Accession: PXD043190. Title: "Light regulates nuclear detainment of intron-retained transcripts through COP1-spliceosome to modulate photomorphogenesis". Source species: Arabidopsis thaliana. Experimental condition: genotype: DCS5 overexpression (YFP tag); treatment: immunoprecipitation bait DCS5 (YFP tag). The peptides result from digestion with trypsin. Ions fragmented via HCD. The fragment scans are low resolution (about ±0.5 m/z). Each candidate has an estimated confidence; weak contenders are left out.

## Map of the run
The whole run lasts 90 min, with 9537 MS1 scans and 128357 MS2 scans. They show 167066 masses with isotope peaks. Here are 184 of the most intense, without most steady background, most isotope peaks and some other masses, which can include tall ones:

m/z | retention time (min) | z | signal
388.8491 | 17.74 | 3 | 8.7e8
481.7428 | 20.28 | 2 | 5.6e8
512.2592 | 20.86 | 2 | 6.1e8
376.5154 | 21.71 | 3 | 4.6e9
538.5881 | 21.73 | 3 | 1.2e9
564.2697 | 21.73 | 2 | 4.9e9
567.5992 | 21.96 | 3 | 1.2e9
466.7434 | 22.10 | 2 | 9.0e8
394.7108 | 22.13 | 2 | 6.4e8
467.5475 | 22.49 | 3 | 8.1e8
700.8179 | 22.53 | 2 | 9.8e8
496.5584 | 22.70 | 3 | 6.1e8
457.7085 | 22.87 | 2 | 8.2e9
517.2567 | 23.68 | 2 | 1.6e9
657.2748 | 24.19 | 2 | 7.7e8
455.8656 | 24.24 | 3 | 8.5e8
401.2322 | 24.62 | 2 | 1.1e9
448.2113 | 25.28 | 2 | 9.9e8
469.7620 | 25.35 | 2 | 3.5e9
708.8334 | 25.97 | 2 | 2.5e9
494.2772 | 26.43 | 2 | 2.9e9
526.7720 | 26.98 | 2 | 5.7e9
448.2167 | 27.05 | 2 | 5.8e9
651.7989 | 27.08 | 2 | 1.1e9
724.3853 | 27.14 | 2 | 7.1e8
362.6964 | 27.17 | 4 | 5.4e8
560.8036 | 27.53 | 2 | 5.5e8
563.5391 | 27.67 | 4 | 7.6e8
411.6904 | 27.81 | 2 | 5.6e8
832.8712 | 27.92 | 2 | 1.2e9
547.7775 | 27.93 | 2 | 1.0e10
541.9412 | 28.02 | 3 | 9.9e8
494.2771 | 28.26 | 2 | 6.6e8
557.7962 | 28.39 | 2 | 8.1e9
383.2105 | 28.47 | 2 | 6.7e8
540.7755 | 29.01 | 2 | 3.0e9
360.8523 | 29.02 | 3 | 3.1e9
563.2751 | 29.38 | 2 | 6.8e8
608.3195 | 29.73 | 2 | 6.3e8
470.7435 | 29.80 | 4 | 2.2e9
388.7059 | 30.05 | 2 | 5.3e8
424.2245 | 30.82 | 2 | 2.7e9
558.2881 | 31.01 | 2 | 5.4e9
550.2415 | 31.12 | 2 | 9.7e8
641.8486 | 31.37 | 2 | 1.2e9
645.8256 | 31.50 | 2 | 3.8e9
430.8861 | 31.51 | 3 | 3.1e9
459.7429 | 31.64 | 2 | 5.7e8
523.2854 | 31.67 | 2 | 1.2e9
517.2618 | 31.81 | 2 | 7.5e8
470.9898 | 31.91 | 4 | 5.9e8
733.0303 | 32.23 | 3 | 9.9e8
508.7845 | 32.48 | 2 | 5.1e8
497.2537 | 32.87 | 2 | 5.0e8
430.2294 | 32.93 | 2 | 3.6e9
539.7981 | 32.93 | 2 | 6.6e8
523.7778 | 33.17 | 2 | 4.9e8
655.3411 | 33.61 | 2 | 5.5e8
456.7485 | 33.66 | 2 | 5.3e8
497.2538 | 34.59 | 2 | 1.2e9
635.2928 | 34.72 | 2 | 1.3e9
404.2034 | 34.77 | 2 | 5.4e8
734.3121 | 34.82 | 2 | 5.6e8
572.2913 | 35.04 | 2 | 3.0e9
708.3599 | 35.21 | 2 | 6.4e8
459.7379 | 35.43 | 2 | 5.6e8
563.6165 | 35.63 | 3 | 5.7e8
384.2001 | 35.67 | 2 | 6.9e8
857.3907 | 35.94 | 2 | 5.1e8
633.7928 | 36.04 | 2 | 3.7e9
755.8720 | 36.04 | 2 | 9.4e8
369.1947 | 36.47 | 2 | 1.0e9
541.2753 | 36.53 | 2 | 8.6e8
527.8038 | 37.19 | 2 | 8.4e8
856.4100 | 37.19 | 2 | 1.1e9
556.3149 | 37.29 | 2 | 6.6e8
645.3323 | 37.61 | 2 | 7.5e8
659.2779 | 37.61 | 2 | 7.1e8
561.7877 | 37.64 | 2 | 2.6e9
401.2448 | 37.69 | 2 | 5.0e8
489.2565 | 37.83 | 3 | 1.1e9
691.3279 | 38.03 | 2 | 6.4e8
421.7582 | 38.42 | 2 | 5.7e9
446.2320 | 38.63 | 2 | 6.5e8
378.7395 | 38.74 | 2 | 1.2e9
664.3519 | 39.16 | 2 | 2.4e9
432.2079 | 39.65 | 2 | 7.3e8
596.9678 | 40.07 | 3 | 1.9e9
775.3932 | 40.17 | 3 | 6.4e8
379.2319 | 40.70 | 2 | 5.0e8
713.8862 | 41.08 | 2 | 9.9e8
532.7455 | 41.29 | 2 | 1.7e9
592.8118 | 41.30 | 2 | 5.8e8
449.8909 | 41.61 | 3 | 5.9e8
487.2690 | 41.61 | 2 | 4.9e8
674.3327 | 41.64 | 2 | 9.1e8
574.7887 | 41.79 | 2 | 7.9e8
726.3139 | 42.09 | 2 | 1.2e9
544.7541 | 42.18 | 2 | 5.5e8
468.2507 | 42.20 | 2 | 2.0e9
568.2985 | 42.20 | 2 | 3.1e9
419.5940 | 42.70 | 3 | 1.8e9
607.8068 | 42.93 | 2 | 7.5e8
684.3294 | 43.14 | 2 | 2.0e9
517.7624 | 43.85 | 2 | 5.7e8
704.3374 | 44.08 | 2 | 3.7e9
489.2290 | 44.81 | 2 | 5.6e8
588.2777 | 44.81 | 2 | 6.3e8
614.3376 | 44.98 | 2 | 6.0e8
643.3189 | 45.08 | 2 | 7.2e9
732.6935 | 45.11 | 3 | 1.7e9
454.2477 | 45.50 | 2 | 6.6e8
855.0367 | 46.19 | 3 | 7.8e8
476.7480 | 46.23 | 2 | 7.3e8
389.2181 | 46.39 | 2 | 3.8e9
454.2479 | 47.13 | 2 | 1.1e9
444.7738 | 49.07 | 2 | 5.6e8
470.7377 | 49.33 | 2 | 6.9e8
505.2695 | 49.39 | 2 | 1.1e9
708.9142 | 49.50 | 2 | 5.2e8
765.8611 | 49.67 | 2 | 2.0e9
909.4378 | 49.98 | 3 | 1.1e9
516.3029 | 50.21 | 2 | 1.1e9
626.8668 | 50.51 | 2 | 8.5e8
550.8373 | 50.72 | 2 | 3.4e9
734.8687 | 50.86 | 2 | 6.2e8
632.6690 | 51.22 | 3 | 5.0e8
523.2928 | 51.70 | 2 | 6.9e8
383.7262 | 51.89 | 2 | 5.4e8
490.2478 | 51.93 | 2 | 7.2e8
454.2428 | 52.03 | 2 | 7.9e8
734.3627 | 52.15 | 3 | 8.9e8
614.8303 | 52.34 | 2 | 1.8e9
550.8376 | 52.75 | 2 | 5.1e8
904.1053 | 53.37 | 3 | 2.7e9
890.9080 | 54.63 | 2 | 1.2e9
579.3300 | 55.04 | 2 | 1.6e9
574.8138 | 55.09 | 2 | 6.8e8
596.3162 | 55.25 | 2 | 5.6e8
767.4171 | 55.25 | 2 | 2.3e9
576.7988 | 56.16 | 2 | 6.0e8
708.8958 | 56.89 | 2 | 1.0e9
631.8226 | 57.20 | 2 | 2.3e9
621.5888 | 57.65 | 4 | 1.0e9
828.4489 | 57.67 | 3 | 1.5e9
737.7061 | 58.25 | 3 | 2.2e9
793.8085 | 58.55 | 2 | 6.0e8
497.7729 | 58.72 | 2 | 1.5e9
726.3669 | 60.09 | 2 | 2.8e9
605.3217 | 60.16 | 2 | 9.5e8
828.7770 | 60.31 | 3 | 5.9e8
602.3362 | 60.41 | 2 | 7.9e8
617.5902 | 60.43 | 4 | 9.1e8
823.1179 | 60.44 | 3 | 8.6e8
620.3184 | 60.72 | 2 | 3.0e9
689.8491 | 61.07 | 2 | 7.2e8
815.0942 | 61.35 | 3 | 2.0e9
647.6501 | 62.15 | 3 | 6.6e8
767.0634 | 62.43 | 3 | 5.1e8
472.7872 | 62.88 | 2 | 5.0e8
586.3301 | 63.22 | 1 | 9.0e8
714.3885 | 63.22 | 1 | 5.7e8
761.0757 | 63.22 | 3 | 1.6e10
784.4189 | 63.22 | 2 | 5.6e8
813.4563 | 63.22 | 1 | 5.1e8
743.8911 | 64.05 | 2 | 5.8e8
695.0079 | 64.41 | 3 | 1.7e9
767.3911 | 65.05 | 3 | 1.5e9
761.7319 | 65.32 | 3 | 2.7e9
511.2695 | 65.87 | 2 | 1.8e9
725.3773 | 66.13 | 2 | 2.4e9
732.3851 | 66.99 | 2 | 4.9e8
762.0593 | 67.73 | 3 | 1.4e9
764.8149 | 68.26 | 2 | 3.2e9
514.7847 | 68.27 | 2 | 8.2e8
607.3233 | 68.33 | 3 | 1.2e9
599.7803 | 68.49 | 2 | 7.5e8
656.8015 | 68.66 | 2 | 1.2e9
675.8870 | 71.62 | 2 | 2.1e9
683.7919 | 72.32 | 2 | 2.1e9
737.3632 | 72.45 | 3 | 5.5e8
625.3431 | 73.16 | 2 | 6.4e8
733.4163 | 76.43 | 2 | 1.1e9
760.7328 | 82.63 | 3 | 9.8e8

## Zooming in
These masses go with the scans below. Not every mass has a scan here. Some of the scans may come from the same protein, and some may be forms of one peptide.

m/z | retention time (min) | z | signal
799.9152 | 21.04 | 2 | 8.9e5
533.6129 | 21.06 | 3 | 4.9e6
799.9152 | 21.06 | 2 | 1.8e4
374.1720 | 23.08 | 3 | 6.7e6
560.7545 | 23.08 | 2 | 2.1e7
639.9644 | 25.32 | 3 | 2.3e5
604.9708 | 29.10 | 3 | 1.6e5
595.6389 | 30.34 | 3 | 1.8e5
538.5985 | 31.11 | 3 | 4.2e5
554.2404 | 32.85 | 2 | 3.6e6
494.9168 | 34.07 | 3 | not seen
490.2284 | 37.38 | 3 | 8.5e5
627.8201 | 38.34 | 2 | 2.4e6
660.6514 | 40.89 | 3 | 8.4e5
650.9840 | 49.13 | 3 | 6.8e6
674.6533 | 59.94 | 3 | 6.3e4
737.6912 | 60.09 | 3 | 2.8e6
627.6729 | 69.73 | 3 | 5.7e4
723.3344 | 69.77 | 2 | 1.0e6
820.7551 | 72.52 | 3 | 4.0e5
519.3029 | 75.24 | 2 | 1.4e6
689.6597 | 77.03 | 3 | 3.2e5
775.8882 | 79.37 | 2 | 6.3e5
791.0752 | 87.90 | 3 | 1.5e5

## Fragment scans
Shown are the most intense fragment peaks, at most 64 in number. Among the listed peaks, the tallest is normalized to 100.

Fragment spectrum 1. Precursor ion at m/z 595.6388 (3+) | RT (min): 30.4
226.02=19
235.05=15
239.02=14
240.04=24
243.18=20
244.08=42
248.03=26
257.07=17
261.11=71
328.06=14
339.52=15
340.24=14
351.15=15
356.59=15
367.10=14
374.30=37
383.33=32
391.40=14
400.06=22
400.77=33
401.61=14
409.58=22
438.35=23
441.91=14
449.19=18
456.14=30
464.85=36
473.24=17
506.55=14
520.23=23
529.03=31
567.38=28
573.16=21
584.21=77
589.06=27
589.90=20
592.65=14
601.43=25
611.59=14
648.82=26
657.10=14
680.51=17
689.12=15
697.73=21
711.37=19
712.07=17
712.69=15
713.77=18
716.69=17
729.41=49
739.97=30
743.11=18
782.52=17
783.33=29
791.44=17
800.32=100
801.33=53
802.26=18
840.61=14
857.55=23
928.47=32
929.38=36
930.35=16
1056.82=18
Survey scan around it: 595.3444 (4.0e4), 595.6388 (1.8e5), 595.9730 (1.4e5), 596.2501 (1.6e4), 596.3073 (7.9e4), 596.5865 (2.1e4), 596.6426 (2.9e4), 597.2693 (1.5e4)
Annotation: {"y2 +NK": 261.11, "y3 +I": 374.30, "y4 +V": 473.24, "y6 +QQ": 729.41, "y7 +Q": 857.55, "b2 +WG": 244.08, "b3 +R": 400.06, "b5 +PS": 584.21, "b7++ +SE": 400.77, "b8 +Q": 928.47, "b8++": 464.85, "b9++ +Q": 529.03, "b11++ +QQ": 657.10, "y2-H2O": 243.18, "y6-H2O": 711.37, "b2-H2O": 226.02, "y5 or y10++": 601.43, "b7 or y14++": 800.32}
Ranking: {"WGRPSSEQQQQVINK": 0.99}
Protein: UPF0548 protein At2g17695 (At2g17695, Q8GXB1)

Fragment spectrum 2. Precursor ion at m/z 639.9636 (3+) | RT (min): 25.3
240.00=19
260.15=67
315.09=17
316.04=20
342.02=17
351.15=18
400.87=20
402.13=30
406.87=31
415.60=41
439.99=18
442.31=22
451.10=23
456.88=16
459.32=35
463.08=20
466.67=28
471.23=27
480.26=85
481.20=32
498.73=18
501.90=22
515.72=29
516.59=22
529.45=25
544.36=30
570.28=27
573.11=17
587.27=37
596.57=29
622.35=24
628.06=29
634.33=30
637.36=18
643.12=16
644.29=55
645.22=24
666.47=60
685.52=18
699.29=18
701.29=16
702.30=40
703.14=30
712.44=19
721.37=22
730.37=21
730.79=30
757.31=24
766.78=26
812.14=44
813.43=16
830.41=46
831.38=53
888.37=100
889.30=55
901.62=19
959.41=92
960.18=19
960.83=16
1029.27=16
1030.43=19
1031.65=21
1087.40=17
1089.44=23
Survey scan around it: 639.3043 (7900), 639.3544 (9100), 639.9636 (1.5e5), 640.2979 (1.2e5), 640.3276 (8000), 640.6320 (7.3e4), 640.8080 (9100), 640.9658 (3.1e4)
Annotation: {"y6": 699.29, "b6": 701.29, "b8-H2O++ or y8-H2O++": 471.23, "y8++ or b8++": 480.26, "y7-NH3 or b7-NH3": 813.43, "y7 or b7": 830.41, "y8 or b8": 959.41, "parent-H2O+++": 634.33}
Ranking: {"NGWFPVEEEMDPAQIR": 0.90}
Protein: RNA polymerase II C-terminal domain phosphatase-like 1 (CPL1, Q5YDB6)

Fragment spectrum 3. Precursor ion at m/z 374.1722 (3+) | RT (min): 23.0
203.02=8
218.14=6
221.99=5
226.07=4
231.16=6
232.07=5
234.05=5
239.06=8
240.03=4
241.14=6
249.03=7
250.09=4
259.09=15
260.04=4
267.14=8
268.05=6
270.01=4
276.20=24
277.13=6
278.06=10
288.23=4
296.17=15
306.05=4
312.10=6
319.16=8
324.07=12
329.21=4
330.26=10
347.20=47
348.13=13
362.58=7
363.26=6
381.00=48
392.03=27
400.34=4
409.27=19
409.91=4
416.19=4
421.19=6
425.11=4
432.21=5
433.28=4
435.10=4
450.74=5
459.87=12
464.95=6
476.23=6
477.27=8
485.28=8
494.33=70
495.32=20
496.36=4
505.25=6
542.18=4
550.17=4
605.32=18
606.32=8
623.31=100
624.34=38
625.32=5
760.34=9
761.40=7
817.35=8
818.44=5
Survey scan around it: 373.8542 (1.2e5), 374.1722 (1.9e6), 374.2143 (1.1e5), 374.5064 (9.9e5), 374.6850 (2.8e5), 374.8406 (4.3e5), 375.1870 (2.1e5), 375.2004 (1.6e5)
Annotation: {"y2 +TR": 276.20, "y3 +A": 347.20, "y4 +F": 494.33, "y5 +E": 623.31, "y6 +H": 760.34, "y6++": 381.00, "y7 +G": 817.35, "y7++": 409.27, "y8++ +T": 459.87, "b2 +DS": 203.02, "y2-NH3": 259.09, "y3-H2O": 329.21, "y4-H2O": 476.23, "y4-NH3": 477.27, "y5-H2O": 605.32, "y4 13C": 495.32, "y5-H2O 13C": 606.32, "y5 13C": 624.34, "y7 13C": 818.44}
Ranking: {"DSTGHEFATR": 0.99}
Protein: Small ribosomal subunit protein eS4x (RPS4D, Q8VYK6) (or a close relative)

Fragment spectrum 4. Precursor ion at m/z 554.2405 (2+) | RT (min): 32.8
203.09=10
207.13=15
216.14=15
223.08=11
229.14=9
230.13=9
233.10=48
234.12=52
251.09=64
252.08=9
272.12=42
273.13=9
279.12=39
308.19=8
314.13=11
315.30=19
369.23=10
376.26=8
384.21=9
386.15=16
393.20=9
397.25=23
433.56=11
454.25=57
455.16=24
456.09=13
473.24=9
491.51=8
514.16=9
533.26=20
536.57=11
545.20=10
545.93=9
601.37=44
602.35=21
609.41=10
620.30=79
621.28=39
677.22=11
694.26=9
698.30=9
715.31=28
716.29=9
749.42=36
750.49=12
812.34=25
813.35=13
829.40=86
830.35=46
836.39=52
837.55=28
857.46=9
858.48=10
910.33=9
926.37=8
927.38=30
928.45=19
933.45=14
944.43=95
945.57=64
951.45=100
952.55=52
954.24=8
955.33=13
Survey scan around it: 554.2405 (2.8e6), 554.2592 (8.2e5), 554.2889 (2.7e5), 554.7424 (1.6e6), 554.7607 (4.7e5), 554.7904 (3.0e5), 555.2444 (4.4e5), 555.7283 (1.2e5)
Annotation: {"y2 +SK": 234.12, "y3 +Y": 397.25, "y4 +G": 454.25, "y5 +F": 601.37, "y6 +N": 715.31, "y7 +N": 829.40, "y8 +D": 944.43, "b2 +YD": 279.12, "b3 +N": 393.20, "y2-H2O": 216.14, "y6-NH3": 698.30, "y7-NH3": 812.34, "y8-H2O": 926.37, "b6-NH3": 694.26, "a2": 251.09, "parent-H2O++": 545.20, "y4 13C": 455.16, "y5 13C": 602.35, "y6 13C": 716.29, "y7-NH3 13C": 813.35, "y7 13C": 830.35, "y8 13C": 945.57}
Ranking: {"YDNNFGYSK": 0.99}
Protein: Glutamate--glyoxylate aminotransferase 1 (GGAT1, Q9LR30)

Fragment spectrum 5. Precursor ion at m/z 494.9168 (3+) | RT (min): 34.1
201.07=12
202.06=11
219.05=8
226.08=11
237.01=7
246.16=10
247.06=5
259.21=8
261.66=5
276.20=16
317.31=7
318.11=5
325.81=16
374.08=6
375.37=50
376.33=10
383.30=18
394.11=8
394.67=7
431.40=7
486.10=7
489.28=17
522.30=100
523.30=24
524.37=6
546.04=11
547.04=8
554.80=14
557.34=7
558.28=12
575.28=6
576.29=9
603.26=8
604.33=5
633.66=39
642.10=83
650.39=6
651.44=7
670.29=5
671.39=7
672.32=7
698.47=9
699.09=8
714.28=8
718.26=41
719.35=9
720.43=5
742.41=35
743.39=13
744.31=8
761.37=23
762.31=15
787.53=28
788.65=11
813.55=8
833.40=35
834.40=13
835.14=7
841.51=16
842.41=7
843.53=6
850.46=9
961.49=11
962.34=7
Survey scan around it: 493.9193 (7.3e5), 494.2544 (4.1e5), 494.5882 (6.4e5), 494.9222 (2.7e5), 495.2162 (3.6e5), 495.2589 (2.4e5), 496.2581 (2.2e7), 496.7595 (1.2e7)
Annotation: {"y2 +TR": 276.20, "y3 +V": 375.37, "y4 +F": 522.30, "y4++": 261.66, "y5 +K": 650.39, "y5++": 325.81, "y6++ +D": 383.30, "y9++ +RDD": 576.29, "y10++ +M": 642.10, "y11++ +L": 698.47, "b2 +SL": 201.07, "b5 +MRD": 603.26, "b6 +D": 718.26, "b7 +D": 833.40, "b8 +K": 961.49, "b9++ +F": 554.80, "y2-NH3": 259.21, "y3 13C": 376.33, "y4 13C": 523.30, "b6 13C": 719.35, "b7 13C": 834.40, "b8 13C": 962.34}
Ranking: {"SLMRDDDKFVTR": 0.99}
Protein: Acetyl-coenzyme A synthetase, chloroplastic/glyoxysomal (ACS, B9DGD6)

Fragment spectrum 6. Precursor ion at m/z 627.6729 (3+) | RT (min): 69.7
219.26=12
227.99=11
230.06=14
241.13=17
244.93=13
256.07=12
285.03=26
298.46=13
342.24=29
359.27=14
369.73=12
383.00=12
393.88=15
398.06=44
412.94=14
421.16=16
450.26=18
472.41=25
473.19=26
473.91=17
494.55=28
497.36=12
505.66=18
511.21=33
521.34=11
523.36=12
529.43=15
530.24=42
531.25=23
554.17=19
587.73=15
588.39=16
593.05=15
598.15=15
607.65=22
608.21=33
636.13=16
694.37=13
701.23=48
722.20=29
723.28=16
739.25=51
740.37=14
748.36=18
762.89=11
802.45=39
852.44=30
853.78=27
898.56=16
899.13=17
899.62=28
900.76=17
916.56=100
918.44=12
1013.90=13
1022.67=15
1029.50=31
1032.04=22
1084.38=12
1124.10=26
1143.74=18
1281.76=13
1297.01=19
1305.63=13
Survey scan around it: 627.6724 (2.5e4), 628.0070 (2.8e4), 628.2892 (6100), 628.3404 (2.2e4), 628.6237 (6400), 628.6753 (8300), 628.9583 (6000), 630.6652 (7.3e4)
Annotation: {"y3 +LAR": 359.27, "y4 +L": 472.41, "y6 +ND": 701.23, "y7 +T": 802.45, "y8 +N": 916.56, "y9 +I": 1029.50, "b3 +LLD": 342.24, "b7": 739.25, "b8 +L": 852.44, "b4-H2O": 421.16, "y13++ or b7-NH3": 722.20, "b7 13C": 740.37}
Ranking: {"LLDPEGNLINTNDLLAR": 0.99}
Protein: RNA polymerase II C-terminal domain phosphatase-like 1 (CPL1, Q5YDB6)

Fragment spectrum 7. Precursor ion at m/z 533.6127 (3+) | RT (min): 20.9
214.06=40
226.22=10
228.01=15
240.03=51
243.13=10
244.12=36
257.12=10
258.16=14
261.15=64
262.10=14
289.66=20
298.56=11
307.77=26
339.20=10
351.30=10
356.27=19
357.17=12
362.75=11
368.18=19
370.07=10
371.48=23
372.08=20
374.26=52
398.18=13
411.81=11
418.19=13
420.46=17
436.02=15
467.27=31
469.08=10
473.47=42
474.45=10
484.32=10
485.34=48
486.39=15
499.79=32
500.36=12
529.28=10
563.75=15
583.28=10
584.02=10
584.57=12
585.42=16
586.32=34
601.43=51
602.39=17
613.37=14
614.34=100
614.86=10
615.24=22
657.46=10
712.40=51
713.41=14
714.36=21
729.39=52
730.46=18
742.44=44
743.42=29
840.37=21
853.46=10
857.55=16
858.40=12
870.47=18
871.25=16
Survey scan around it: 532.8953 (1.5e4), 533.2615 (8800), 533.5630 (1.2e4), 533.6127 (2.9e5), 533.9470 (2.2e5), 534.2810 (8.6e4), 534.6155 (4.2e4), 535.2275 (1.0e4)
Relative to scan 1, the neutral mass is about 186.08 Da lighter. The peaks in common include scan 1's y2, y3, y4, y6 and y7. Shifted by that mass, divided by the ion's charge: that scan's b3 to 214.06 (b2 here), b5 to 398.18 (b4 here), b7++ to 307.77 (b6++ here), b8 to 742.44 (b7 here), b9++ to 436.02 (b8++ here).
Annotation: {"y2 +NK": 261.15, "y3 +I": 374.26, "y4 +V": 473.47, "y5 +Q": 601.43, "y6 +Q": 729.39, "y7 +Q": 857.55, "b2 +GR": 214.06, "b4 +PS": 398.18, "b5 +S": 485.34, "b6 +E": 614.34, "b6++": 307.77, "b7 +Q": 742.44, "b8 +Q": 870.47, "b8++": 436.02, "b9++ +Q": 499.79, "b10++ +Q": 563.75, "b11++ +V": 613.37, "y3-H2O": 356.27, "b5-H2O": 467.27, "b5++ or y2-H2O": 243.13, "y4 13C": 474.45, "b5 13C": 486.39, "y5 13C": 602.39, "y6 13C": 730.46}
Ranking: {"GRPSSEQQQQVINK": 0.99}
Protein: UPF0548 protein At2g17695 (At2g17695, Q8GXB1)

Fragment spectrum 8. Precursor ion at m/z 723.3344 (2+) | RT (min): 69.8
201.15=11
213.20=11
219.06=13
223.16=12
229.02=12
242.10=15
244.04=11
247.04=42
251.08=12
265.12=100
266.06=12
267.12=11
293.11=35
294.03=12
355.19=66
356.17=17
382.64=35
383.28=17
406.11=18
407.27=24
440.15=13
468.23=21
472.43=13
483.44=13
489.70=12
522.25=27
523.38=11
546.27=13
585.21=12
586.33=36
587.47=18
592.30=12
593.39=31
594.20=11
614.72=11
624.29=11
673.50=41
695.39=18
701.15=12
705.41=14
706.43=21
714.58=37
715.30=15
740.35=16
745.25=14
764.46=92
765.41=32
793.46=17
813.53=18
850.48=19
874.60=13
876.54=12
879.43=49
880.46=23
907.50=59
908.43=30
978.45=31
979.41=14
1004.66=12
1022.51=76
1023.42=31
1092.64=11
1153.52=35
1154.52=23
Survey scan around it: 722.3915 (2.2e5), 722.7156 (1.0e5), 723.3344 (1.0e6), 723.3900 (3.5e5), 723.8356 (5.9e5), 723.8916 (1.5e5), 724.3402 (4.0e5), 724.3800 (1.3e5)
Annotation: {"y3 +FLK": 407.27, "y4 +D": 522.25, "y5 +A": 593.39, "y6 +L": 706.43, "y7 +S": 793.46, "y8 +G": 850.48, "y9 +G": 907.50, "y10 +D": 1022.51, "y11 +M": 1153.52, "b2 +EY": 293.11, "b7": 740.35, "y2-H2O": 242.10, "b3-H2O": 406.11, "a2": 265.12, "parent-H2O++": 714.58, "y4 13C": 523.38, "y5 13C": 594.20, "y9 13C": 908.43, "y10 13C": 1023.42, "y11 13C": 1154.52}
Ranking: {"EYMDGGSLADFLK": 0.99}
Protein: Mitogen-activated protein kinase kinase 2 (MKK2, Q9S7U9)

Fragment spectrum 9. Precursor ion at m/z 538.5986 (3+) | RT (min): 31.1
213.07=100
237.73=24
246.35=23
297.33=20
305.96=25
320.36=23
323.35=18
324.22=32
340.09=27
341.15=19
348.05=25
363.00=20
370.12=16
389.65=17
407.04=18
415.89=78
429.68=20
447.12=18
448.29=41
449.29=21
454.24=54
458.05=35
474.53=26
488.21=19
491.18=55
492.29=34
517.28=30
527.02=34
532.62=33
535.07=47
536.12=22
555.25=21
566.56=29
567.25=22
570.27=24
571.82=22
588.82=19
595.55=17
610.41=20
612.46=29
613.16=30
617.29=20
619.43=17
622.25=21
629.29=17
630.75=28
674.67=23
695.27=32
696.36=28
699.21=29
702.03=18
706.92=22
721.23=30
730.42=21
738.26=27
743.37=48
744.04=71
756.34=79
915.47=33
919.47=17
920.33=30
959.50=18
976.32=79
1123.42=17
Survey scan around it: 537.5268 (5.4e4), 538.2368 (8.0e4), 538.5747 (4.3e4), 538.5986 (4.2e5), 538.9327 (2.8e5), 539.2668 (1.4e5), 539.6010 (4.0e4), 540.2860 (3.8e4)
Annotation: {"y2 +GH": 213.07, "y4 +LQ": 454.24, "y5 +T": 555.25, "y6 +G": 612.46, "y7 +S": 699.21, "y8 +G": 756.34, "y9 +Y": 919.47, "y10 +G": 976.32, "y11 +F": 1123.42, "y12++ +H": 630.75, "y15++ +GPA": 743.37, "b5": 491.18, "b5++": 246.35, "b7 +FG": 695.27, "b8++ +Y": 429.68, "b9 +G": 915.47, "b9++": 458.05, "b12-H2O++": 571.82, "parent-H2O+++": 532.62}
Ranking: {"KGPAHFGYGSGTLQGH": 0.99}
Protein: UPF0548 protein At2g17695 (At2g17695, Q8GXB1)

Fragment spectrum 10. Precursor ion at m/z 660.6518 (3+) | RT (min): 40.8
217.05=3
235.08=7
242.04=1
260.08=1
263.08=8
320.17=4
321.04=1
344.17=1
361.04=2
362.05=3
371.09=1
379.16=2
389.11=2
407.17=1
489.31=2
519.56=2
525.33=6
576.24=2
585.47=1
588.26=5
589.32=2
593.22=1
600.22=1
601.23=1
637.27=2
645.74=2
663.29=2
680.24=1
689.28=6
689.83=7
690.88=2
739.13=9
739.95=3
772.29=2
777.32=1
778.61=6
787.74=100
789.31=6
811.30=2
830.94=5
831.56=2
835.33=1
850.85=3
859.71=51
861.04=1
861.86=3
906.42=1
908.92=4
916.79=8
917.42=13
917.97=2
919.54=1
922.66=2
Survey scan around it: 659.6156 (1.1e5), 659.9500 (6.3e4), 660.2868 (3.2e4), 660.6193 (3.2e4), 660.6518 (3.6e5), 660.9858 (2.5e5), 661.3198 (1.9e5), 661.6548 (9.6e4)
Annotation: {"y5": 489.31, "y6 +S": 576.24, "y11++": 588.26, "y12++ +D": 645.74, "y13++ +S": 689.28, "y14++ +V": 739.13, "y15++ +P": 787.74, "y16++ +S": 830.94, "y17++ +G": 859.71, "y18++ +D": 917.42, "b2 +FD": 263.08, "b3 +G": 320.17, "a2": 235.08}
Ranking: {"FDGSPVSDRLENSSGASVR": 0.99}
Protein: Myosin-1 (VIII-1, Q9LHE9)

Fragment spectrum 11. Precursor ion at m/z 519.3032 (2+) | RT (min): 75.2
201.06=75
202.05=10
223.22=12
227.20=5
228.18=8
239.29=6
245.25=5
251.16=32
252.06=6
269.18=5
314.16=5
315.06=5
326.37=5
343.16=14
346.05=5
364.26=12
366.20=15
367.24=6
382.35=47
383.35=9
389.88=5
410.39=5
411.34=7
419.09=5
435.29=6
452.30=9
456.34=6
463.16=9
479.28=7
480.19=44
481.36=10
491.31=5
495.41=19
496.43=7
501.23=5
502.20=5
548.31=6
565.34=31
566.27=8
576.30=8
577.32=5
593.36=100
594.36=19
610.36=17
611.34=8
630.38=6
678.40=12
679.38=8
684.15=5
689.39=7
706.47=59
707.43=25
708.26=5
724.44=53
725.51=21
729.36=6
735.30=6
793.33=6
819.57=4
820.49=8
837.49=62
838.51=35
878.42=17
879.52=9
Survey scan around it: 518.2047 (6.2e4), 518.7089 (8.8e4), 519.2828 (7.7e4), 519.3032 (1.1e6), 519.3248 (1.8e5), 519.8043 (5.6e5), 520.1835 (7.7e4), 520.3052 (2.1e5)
Annotation: {"y2 +IL": 245.25, "y3 +H": 382.35, "y4 +L": 495.41, "y5 +D": 610.36, "y6 +N": 724.44, "y7 +L": 837.49, "b2 +SL": 201.06, "b3 +L": 314.16, "y2-H2O": 227.20, "y2-NH3": 228.18, "y3-H2O": 364.26, "y7-H2O": 819.57, "y7-NH3": 820.49, "b4-NH3": 411.34, "y3 13C": 383.35, "y4 13C": 496.43, "y5 13C": 611.34, "y6 13C": 725.51, "y7 13C": 838.51}
Ranking: {"SLLNDLHIL": 0.99}
Protein: Acyl-CoA-binding domain-containing protein 4 (ACBP4, Q9MA55) (or a close relative)

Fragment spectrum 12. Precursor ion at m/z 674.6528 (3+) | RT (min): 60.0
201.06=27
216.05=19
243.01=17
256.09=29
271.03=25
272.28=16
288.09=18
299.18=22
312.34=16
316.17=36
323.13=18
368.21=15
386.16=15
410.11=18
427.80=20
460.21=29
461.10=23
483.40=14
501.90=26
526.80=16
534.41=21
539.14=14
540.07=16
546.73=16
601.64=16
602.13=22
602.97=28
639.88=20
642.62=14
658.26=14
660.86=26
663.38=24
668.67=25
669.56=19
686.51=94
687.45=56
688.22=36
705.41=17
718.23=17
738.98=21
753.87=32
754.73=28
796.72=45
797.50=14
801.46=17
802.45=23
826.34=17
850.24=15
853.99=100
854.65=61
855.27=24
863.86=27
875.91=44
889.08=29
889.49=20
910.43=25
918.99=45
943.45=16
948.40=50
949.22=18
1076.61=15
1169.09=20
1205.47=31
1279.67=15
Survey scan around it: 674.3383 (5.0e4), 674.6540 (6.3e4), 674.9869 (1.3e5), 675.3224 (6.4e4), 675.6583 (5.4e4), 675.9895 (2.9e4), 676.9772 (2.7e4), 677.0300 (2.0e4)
Annotation: {"y4": 460.21, "y6 +PE": 686.51, "y7 +D": 801.46, "y8 +F": 948.40, "y9 +K": 1076.61, "y9++": 539.14, "y10 +E": 1205.47, "y11++ +D": 660.86, "y14++ +SIA": 796.72, "y15++ +D": 853.99, "b2 +WE": 316.17, "y2-NH3": 271.03, "y2 or a2": 288.09, "y8 13C": 949.22}
Ranking: {"WEDSIADEKFDPETALR": 0.99}
Protein: MLO-like protein 1 (MLO1, O49621)

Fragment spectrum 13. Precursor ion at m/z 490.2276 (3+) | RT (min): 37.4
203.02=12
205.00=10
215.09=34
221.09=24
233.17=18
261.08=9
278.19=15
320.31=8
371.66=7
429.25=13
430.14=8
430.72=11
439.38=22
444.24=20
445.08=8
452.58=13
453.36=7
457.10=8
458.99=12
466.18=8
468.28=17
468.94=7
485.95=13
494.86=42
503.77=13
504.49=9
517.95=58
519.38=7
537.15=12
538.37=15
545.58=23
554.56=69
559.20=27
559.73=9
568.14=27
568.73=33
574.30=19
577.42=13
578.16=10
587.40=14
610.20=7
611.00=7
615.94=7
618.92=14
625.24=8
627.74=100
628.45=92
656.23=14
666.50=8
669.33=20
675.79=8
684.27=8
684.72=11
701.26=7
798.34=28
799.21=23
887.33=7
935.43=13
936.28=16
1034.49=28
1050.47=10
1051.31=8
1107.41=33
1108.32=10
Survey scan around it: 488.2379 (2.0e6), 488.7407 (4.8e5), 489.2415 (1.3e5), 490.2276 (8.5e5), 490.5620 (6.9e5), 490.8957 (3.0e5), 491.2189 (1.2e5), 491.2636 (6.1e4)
Annotation: {"y2 +TT": 221.09, "y5 +RYE": 669.33, "y6 +E": 798.34, "y7 +H": 935.43, "y7++": 468.28, "y8 +D": 1050.47, "y9 +G": 1107.41, "y9++": 554.56, "y10++ +F": 627.74, "y11++ +L": 684.27, "b2 +TL": 215.09, "b10++": 625.24, "y10-H2O++": 618.92, "b10-H2O++": 615.94, "b11-H2O++": 666.50, "y8 13C": 1051.31, "y9 13C": 1108.32}
Ranking: {"TLFGDHERYETT": 0.99}
Protein: Acetyl-coenzyme A synthetase, chloroplastic/glyoxysomal (ACS, B9DGD6)

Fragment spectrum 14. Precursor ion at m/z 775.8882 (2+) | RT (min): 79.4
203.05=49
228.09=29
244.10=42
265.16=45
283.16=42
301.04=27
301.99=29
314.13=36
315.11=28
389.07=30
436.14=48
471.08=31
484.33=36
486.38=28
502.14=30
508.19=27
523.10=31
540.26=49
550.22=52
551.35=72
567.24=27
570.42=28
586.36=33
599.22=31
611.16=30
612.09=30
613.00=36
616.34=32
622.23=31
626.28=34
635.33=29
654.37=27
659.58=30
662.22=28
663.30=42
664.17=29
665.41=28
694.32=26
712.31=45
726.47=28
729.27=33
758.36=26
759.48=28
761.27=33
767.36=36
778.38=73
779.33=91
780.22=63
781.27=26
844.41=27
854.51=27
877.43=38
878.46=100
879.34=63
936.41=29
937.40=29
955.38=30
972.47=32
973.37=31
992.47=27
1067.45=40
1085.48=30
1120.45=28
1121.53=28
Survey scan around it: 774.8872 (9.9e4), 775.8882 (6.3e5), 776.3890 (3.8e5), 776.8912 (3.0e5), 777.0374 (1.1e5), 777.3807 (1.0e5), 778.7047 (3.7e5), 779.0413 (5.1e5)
Annotation: {"y2 +VF": 265.16, "b2 +TT": 203.05, "b4 +EG": 389.07, "b5 +L": 502.14, "b6 +N": 616.34, "b7 +L": 729.27, "b8 +D": 844.41, "b9 +Q": 972.47, "b10 +L": 1085.48, "b3-H2O": 314.13, "b6-NH3": 599.22, "b9-NH3": 955.38}
Ranking: {"TTEGLNLDQLNSVF": 0.99}
Protein: GCN5-related N-acetyltransferase 1, chloroplastic (SNAT2, Q9C666)

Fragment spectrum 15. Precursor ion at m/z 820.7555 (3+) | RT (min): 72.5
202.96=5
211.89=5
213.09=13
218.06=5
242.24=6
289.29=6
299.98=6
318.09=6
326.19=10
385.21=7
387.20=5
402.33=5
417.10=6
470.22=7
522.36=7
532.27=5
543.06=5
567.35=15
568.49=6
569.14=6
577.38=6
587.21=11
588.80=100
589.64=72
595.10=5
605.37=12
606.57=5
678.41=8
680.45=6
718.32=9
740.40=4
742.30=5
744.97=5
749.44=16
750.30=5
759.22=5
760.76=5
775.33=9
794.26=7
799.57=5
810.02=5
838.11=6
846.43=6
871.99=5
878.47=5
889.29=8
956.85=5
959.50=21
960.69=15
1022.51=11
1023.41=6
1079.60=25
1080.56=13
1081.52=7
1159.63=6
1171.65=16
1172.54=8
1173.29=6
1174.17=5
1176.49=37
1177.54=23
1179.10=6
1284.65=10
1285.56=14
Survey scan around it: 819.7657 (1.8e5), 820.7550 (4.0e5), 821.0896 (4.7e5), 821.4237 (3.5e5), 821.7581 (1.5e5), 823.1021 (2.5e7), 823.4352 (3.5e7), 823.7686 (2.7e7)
Annotation: {"y3 +AAK": 289.29, "y4 +L": 402.33, "y6 +FE": 678.41, "y7 +A": 749.44, "y8 +E": 878.47, "y10 +GS": 1022.51, "y11 +G": 1079.60, "y12 +P": 1176.49, "y12++": 588.80, "y17++": 871.99, "b3 +DSD": 318.09, "b6 +STV": 605.37, "b7 +I": 718.32, "b8 +K": 846.43, "b9 +I": 959.50, "b11 +PD": 1171.65, "b12 +I": 1284.65, "y4-NH3": 385.21, "b4-H2O": 387.20, "b6-H2O": 587.21, "y7 13C": 750.30, "b9 13C": 960.69, "y10 13C": 1023.41, "y11 13C": 1080.56, "b11 13C": 1172.54, "y12 13C": 1177.54}
Ranking: {"DSDSTVIKIPDIPGGSEAFELAAK": 0.99}
Protein: BTB/POZ domain-containing protein SR1IP1 (SR1IP1, Q66GP0)

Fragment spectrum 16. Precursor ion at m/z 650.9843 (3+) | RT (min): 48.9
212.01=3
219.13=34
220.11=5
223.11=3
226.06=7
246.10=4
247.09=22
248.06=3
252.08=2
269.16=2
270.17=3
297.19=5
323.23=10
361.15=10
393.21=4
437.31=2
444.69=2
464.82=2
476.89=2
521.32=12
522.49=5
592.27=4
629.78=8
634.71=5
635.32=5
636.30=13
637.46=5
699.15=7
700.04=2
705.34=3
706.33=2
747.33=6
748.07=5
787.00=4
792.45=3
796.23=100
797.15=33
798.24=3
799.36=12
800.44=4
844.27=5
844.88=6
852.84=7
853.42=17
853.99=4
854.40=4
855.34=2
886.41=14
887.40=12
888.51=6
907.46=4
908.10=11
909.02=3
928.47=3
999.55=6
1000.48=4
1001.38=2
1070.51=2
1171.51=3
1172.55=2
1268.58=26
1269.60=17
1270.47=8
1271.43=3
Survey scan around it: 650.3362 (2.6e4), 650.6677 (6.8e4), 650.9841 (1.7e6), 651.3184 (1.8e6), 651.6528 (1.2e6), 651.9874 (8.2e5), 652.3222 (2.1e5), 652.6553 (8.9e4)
Annotation: {"y2 +AR": 246.10, "y3 +F": 393.21, "y4 +Q": 521.32, "y5 +D": 636.30, "y6 +Y": 799.36, "y7 +S": 886.41, "y8 +I": 999.55, "y10 +GD": 1171.51, "y11 +P": 1268.58, "y11++": 634.71, "y13++ +PK": 747.33, "y14++ +P": 796.23, "b2 +M[Oxidation]V": 247.09, "b3 +N": 361.15, "b9++": 476.89, "a2": 219.13, "y4 13C": 522.49, "y5 13C": 637.46, "y6 13C": 800.44, "y8 13C": 1000.48, "y10 13C": 1172.55, "y11 13C": 1269.60}
Ranking: {"M[Oxidation]VNPPKPGDISYDQFAR": 0.99}
Protein: Glutamate--glyoxylate aminotransferase 1 (GGAT1, Q9LR30)

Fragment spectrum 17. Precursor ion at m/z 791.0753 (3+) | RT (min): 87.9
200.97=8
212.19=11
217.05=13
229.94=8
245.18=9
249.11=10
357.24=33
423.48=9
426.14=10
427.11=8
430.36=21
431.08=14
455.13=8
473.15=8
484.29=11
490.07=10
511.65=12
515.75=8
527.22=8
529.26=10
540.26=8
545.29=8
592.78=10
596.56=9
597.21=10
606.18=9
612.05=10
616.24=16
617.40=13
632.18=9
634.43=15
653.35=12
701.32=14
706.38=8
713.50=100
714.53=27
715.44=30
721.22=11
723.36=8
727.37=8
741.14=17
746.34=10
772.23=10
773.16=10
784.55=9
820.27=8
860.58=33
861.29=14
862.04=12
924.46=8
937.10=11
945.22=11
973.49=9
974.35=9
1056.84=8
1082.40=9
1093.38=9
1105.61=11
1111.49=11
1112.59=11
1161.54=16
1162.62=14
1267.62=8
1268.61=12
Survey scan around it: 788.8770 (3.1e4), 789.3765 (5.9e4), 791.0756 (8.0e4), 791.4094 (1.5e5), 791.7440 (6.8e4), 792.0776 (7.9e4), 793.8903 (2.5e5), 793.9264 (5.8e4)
Annotation: {"y4": 430.36, "y5 +D": 545.29, "y7 +PA": 713.50, "y7++": 357.24, "y8 +F": 860.58, "y9 +L": 973.49, "y11 +GM": 1161.54, "b10": 1111.49, "b11++ +V": 606.18, "b12 +G": 1267.62, "b12++": 634.43, "y14-H2O++": 727.37, "y7 13C": 714.53, "y11 13C": 1162.62}
Ranking: {"QAPFLLDDPNVGMLFPADAIAR": 0.45, "QAPFLLDDPNVGMIFPADAIAR": 0.45}
Protein: Glutamate--glyoxylate aminotransferase 1 (GGAT1, Q9LR30) (or a close relative)

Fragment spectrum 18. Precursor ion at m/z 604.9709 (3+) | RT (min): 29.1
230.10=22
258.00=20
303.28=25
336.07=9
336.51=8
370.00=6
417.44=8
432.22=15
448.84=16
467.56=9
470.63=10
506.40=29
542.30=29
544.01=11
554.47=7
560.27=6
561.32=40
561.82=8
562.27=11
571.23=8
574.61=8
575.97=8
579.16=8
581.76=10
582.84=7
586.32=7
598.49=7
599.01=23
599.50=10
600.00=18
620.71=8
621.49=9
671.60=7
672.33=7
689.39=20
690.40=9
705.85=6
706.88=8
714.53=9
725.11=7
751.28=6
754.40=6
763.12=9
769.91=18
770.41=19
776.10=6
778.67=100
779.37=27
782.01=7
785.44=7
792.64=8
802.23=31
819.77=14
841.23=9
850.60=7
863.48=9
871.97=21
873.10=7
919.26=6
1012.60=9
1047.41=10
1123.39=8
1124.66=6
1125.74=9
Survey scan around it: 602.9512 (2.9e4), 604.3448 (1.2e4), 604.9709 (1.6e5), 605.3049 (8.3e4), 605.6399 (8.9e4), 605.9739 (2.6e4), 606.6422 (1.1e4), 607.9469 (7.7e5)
Annotation: {"y2 +QR": 303.28, "y3 +E": 432.22, "y4 +E": 561.32, "y5 +Q": 689.39, "y6 +L": 802.23, "y11++": 714.53, "y12++ +Q": 778.67, "b2 +AW": 258.00, "b4 +QR": 542.30, "b7++ +PKE": 448.84, "b8++ +D": 506.40, "b9 +L": 1124.66, "b13++": 819.77, "y5-NH3": 672.33, "y6-NH3": 785.44, "a2": 230.10, "parent-H2O+++": 599.01, "y5 13C": 690.40}
Ranking: {"AWQRPKEDLQEEQR": 0.99}
Protein: Probable methyltransferase PMT2 (At1g26850, B9DFI7)

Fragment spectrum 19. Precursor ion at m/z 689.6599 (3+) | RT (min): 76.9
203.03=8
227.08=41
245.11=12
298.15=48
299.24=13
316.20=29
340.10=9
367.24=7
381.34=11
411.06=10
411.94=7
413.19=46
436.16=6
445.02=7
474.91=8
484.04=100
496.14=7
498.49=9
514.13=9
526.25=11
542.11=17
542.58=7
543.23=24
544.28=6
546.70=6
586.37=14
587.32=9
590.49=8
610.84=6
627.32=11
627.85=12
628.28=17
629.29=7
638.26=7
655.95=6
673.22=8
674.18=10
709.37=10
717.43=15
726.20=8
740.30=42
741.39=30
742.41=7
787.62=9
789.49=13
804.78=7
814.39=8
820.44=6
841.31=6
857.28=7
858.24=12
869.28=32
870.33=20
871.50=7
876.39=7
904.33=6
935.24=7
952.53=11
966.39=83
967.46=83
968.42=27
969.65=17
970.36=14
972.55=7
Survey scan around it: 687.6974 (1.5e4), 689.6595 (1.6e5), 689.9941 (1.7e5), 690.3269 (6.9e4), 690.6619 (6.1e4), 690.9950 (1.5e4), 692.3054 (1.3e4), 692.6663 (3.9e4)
Annotation: {"y3 +SFK": 381.34, "y4 +D": 496.14, "y5 +M": 627.32, "y6 +I": 740.30, "y7 +E": 869.28, "y8 +P": 966.39, "y8++": 484.04, "y15++": 876.39, "b2 +TT": 203.03, "b3 +I": 316.20, "b5 +LP": 526.25, "b7 +AE": 726.20, "b8 +D": 841.31, "b9 +E": 970.36, "b3-H2O": 298.15, "y7 13C": 870.33}
Ranking: {"TTILPAEDEMPEIMDSFK": 0.99}
Protein: Glutamate--glyoxylate aminotransferase 1 (GGAT1, Q9LR30)

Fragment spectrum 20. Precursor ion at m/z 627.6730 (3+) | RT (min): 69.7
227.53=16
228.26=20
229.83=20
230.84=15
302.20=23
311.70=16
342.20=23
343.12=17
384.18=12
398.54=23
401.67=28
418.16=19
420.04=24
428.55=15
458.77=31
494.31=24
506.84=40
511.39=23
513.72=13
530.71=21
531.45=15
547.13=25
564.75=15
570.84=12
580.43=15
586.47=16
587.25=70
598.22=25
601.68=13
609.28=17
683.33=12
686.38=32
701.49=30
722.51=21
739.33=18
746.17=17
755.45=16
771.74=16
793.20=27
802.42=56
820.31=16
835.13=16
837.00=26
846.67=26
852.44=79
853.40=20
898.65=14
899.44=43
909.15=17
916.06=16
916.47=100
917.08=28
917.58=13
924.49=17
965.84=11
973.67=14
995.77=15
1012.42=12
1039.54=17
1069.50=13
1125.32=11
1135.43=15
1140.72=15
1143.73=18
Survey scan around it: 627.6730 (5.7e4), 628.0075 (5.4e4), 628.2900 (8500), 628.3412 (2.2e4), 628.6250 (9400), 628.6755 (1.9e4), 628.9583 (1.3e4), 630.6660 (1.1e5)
Same precursor as scan 6 and at about the same time. Shared peaks include scan 6's b3, b7, b8, y6, y7 and y8.
Annotation: {"y5": 587.25, "y6 +N": 701.49, "y7 +T": 802.42, "y7++": 401.67, "y8 +N": 916.47, "y8++": 458.77, "b3 +LLD": 342.20, "b7": 739.33, "b8 +L": 852.44, "y6-H2O": 683.33, "y8-NH3": 899.44, "b10-H2O++": 531.45, "b8 13C": 853.40}
Ranking: {"LLDPEGNLINTNDLLAR": 0.99}
Protein: RNA polymerase II C-terminal domain phosphatase-like 1 (CPL1, Q5YDB6)

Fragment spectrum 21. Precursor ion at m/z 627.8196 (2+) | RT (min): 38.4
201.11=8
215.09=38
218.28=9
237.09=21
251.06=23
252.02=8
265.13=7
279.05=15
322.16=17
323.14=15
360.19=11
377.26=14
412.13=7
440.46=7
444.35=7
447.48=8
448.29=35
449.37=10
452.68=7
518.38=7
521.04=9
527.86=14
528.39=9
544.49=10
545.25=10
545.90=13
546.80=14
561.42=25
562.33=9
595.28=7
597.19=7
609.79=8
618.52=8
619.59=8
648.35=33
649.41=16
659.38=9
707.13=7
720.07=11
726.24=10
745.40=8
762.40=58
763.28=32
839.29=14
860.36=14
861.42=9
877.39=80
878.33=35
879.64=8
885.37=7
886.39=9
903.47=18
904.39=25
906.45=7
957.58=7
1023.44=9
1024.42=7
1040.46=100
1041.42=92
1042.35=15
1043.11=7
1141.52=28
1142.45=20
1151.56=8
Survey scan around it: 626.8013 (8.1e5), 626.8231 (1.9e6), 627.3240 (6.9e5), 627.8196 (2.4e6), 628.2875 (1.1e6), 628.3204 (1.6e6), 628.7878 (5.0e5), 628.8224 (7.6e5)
Annotation: {"y3 +TTR": 377.26, "y4 +A": 448.29, "y5 +L": 561.42, "y6 +S": 648.35, "y7 +N": 762.40, "y8 +D": 877.39, "y9 +Y": 1040.46, "y10 +T": 1141.52, "b2 +LT": 215.09, "y7-NH3": 745.40, "y9-NH3": 1023.44, "b3-H2O or y3-NH3": 360.19, "b8-H2O or y8-NH3": 860.36, "y4 13C": 449.37, "y5 13C": 562.33, "y6 13C": 649.41, "y7 13C": 763.28, "y9-NH3 13C": 1024.42, "y10 13C": 1142.45}
Ranking: {"LTYDNSLATTR": 0.99}
Protein: Acetyl-coenzyme A synthetase, chloroplastic/glyoxysomal (ACS, B9DGD6)

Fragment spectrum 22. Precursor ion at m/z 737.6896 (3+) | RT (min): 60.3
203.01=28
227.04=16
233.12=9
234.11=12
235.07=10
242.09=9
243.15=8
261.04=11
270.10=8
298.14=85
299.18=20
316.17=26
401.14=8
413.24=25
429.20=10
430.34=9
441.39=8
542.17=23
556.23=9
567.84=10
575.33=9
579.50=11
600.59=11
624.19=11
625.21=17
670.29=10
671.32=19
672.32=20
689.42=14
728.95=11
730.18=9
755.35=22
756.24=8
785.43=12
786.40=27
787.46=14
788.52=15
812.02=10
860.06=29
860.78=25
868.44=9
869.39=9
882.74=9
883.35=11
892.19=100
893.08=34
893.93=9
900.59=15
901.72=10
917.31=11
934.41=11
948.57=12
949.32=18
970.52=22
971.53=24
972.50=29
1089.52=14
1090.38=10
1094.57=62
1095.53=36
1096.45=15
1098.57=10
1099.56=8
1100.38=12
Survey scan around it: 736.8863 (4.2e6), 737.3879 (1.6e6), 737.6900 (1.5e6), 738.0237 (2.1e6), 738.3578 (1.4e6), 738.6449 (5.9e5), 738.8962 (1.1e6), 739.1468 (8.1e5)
Against scan 19, the neutral mass is about 144.09 Da heavier. The peaks in common include scan 19's b2, b3 and b9. Shifted by that mass, divided by the ion's charge: scan 19's y15++ to 948.57 (y16++ here).
Annotation: {"y5": 624.19, "y6 +M": 755.35, "y7 +I": 868.44, "y9 +PE": 1094.57, "y15++": 892.19, "y16++ +L": 948.57, "b2 +TT": 203.01, "b3 +I": 316.17, "b4 +L": 429.20, "b9": 970.52, "b12++ +M[Oxidation]PE": 672.32, "b13++ +I": 728.95, "b3-H2O": 298.14, "y6 13C": 756.24, "y9 13C": 1095.53}
Ranking: {"TTILPAEDEM[Oxidation]PEIMDSFKK": 0.90}
Protein: Glutamate--glyoxylate aminotransferase 1 (GGAT1, Q9LR30)

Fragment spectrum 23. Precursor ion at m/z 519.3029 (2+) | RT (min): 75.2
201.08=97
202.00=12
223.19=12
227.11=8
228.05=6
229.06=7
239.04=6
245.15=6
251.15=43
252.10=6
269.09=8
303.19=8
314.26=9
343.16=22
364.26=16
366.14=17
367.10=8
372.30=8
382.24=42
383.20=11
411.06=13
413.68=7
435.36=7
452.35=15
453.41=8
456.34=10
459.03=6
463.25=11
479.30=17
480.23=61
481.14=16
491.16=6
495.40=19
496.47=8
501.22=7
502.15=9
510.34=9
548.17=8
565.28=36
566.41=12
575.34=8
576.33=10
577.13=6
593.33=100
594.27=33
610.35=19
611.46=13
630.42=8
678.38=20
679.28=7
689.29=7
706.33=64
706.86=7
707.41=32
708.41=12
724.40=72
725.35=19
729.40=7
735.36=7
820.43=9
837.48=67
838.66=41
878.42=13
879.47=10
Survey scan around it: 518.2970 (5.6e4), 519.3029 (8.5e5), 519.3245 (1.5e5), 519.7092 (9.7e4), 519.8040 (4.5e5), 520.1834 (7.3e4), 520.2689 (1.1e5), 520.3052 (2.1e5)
Same precursor as scan 11 and at about the same time. Recurring here: scan 11's b2, b3, y2, y3, y4, y5, y6 and y7.
Annotation: {"y2 +IL": 245.15, "y3 +H": 382.24, "y4 +L": 495.40, "y5 +D": 610.35, "y6 +N": 724.40, "y7 +L": 837.48, "b2 +SL": 201.08, "b3 +L": 314.26, "y2-H2O": 227.11, "y3-H2O": 364.26, "y7-NH3": 820.43, "parent-H2O++": 510.34, "y3 13C": 383.20, "y4 13C": 496.47, "y6 13C": 725.35, "y7 13C": 838.66}
Ranking: {"SLLNDLHIL": 0.99}
Protein: Acyl-CoA-binding domain-containing protein 4 (ACBP4, Q9MA55) (or a close relative)

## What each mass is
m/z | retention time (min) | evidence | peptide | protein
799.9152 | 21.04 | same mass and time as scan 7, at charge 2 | GRPSSEQQQQVINK | At2g17695
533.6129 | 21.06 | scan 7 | GRPSSEQQQQVINK | At2g17695
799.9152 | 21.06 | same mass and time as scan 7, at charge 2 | GRPSSEQQQQVINK | At2g17695
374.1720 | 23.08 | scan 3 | DSTGHEFATR | RPS4D (or a close relative)
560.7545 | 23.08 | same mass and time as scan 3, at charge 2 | DSTGHEFATR | RPS4D (or a close relative)
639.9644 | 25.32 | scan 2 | NGWFPVEEEMDPAQIR | CPL1
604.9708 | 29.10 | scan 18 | AWQRPKEDLQEEQR | At1g26850
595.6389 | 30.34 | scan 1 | WGRPSSEQQQQVINK | At2g17695
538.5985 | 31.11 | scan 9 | KGPAHFGYGSGTLQGH | At2g17695
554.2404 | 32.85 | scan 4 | YDNNFGYSK | GGAT1
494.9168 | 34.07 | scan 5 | SLMRDDDKFVTR | ACS
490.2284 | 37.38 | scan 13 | TLFGDHERYETT | ACS
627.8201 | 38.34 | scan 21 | LTYDNSLATTR | ACS
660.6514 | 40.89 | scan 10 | FDGSPVSDRLENSSGASVR | VIII-1
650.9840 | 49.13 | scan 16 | M[Oxidation]VNPPKPGDISYDQFAR | GGAT1
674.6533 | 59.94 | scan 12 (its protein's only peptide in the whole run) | WEDSIADEKFDPETALR | MLO1 (rests on one peptide)
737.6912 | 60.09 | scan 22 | TTILPAEDEM[Oxidation]PEIMDSFKK | GGAT1
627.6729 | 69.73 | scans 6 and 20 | LLDPEGNLINTNDLLAR | CPL1
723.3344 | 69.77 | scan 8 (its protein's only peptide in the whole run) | EYMDGGSLADFLK | MKK2 (rests on one peptide)
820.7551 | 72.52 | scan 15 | DSDSTVIKIPDIPGGSEAFELAAK | SR1IP1
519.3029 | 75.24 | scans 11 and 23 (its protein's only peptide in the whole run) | SLLNDLHIL | ACBP4 (or a close relative) (rests on one peptide)
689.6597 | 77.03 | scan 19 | TTILPAEDEMPEIMDSFK | GGAT1
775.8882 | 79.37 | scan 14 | TTEGLNLDQLNSVF | SNAT2
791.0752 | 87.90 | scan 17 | QAPFLLDDPNVGMLFPADAIAR (I or L uncertain) | GGAT1 (or a close relative)

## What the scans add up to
- Scans 1, 7 and 9: 3 peptides of UPF0548 protein At2g17695 (At2g17695, Q8GXB1). These scans cover residues 6-20 and 128-143 of its 205 residues.
- Scans 2, 6 and 20: 2 peptides of RNA polymerase II C-terminal domain phosphatase-like 1 (CPL1, Q5YDB6). These scans cover residues 313-329 and 612-627 of its 967 residues.
- Scans 4, 16, 17, 19 and 22: 5 peptides of Glutamate--glyoxylate aminotransferase 1 (GGAT1, Q9LR30). These scans cover residues 67-88, 338-354, 445-463 and 472-480 of its 481 residues. 1 of the peptides could also come from a close relative.
- Scans 5, 13 and 21: 3 peptides of Acetyl-coenzyme A synthetase, chloroplastic/glyoxysomal (ACS, B9DGD6). These scans cover residues 310-320, 459-470 and 572-583 of its 743 residues.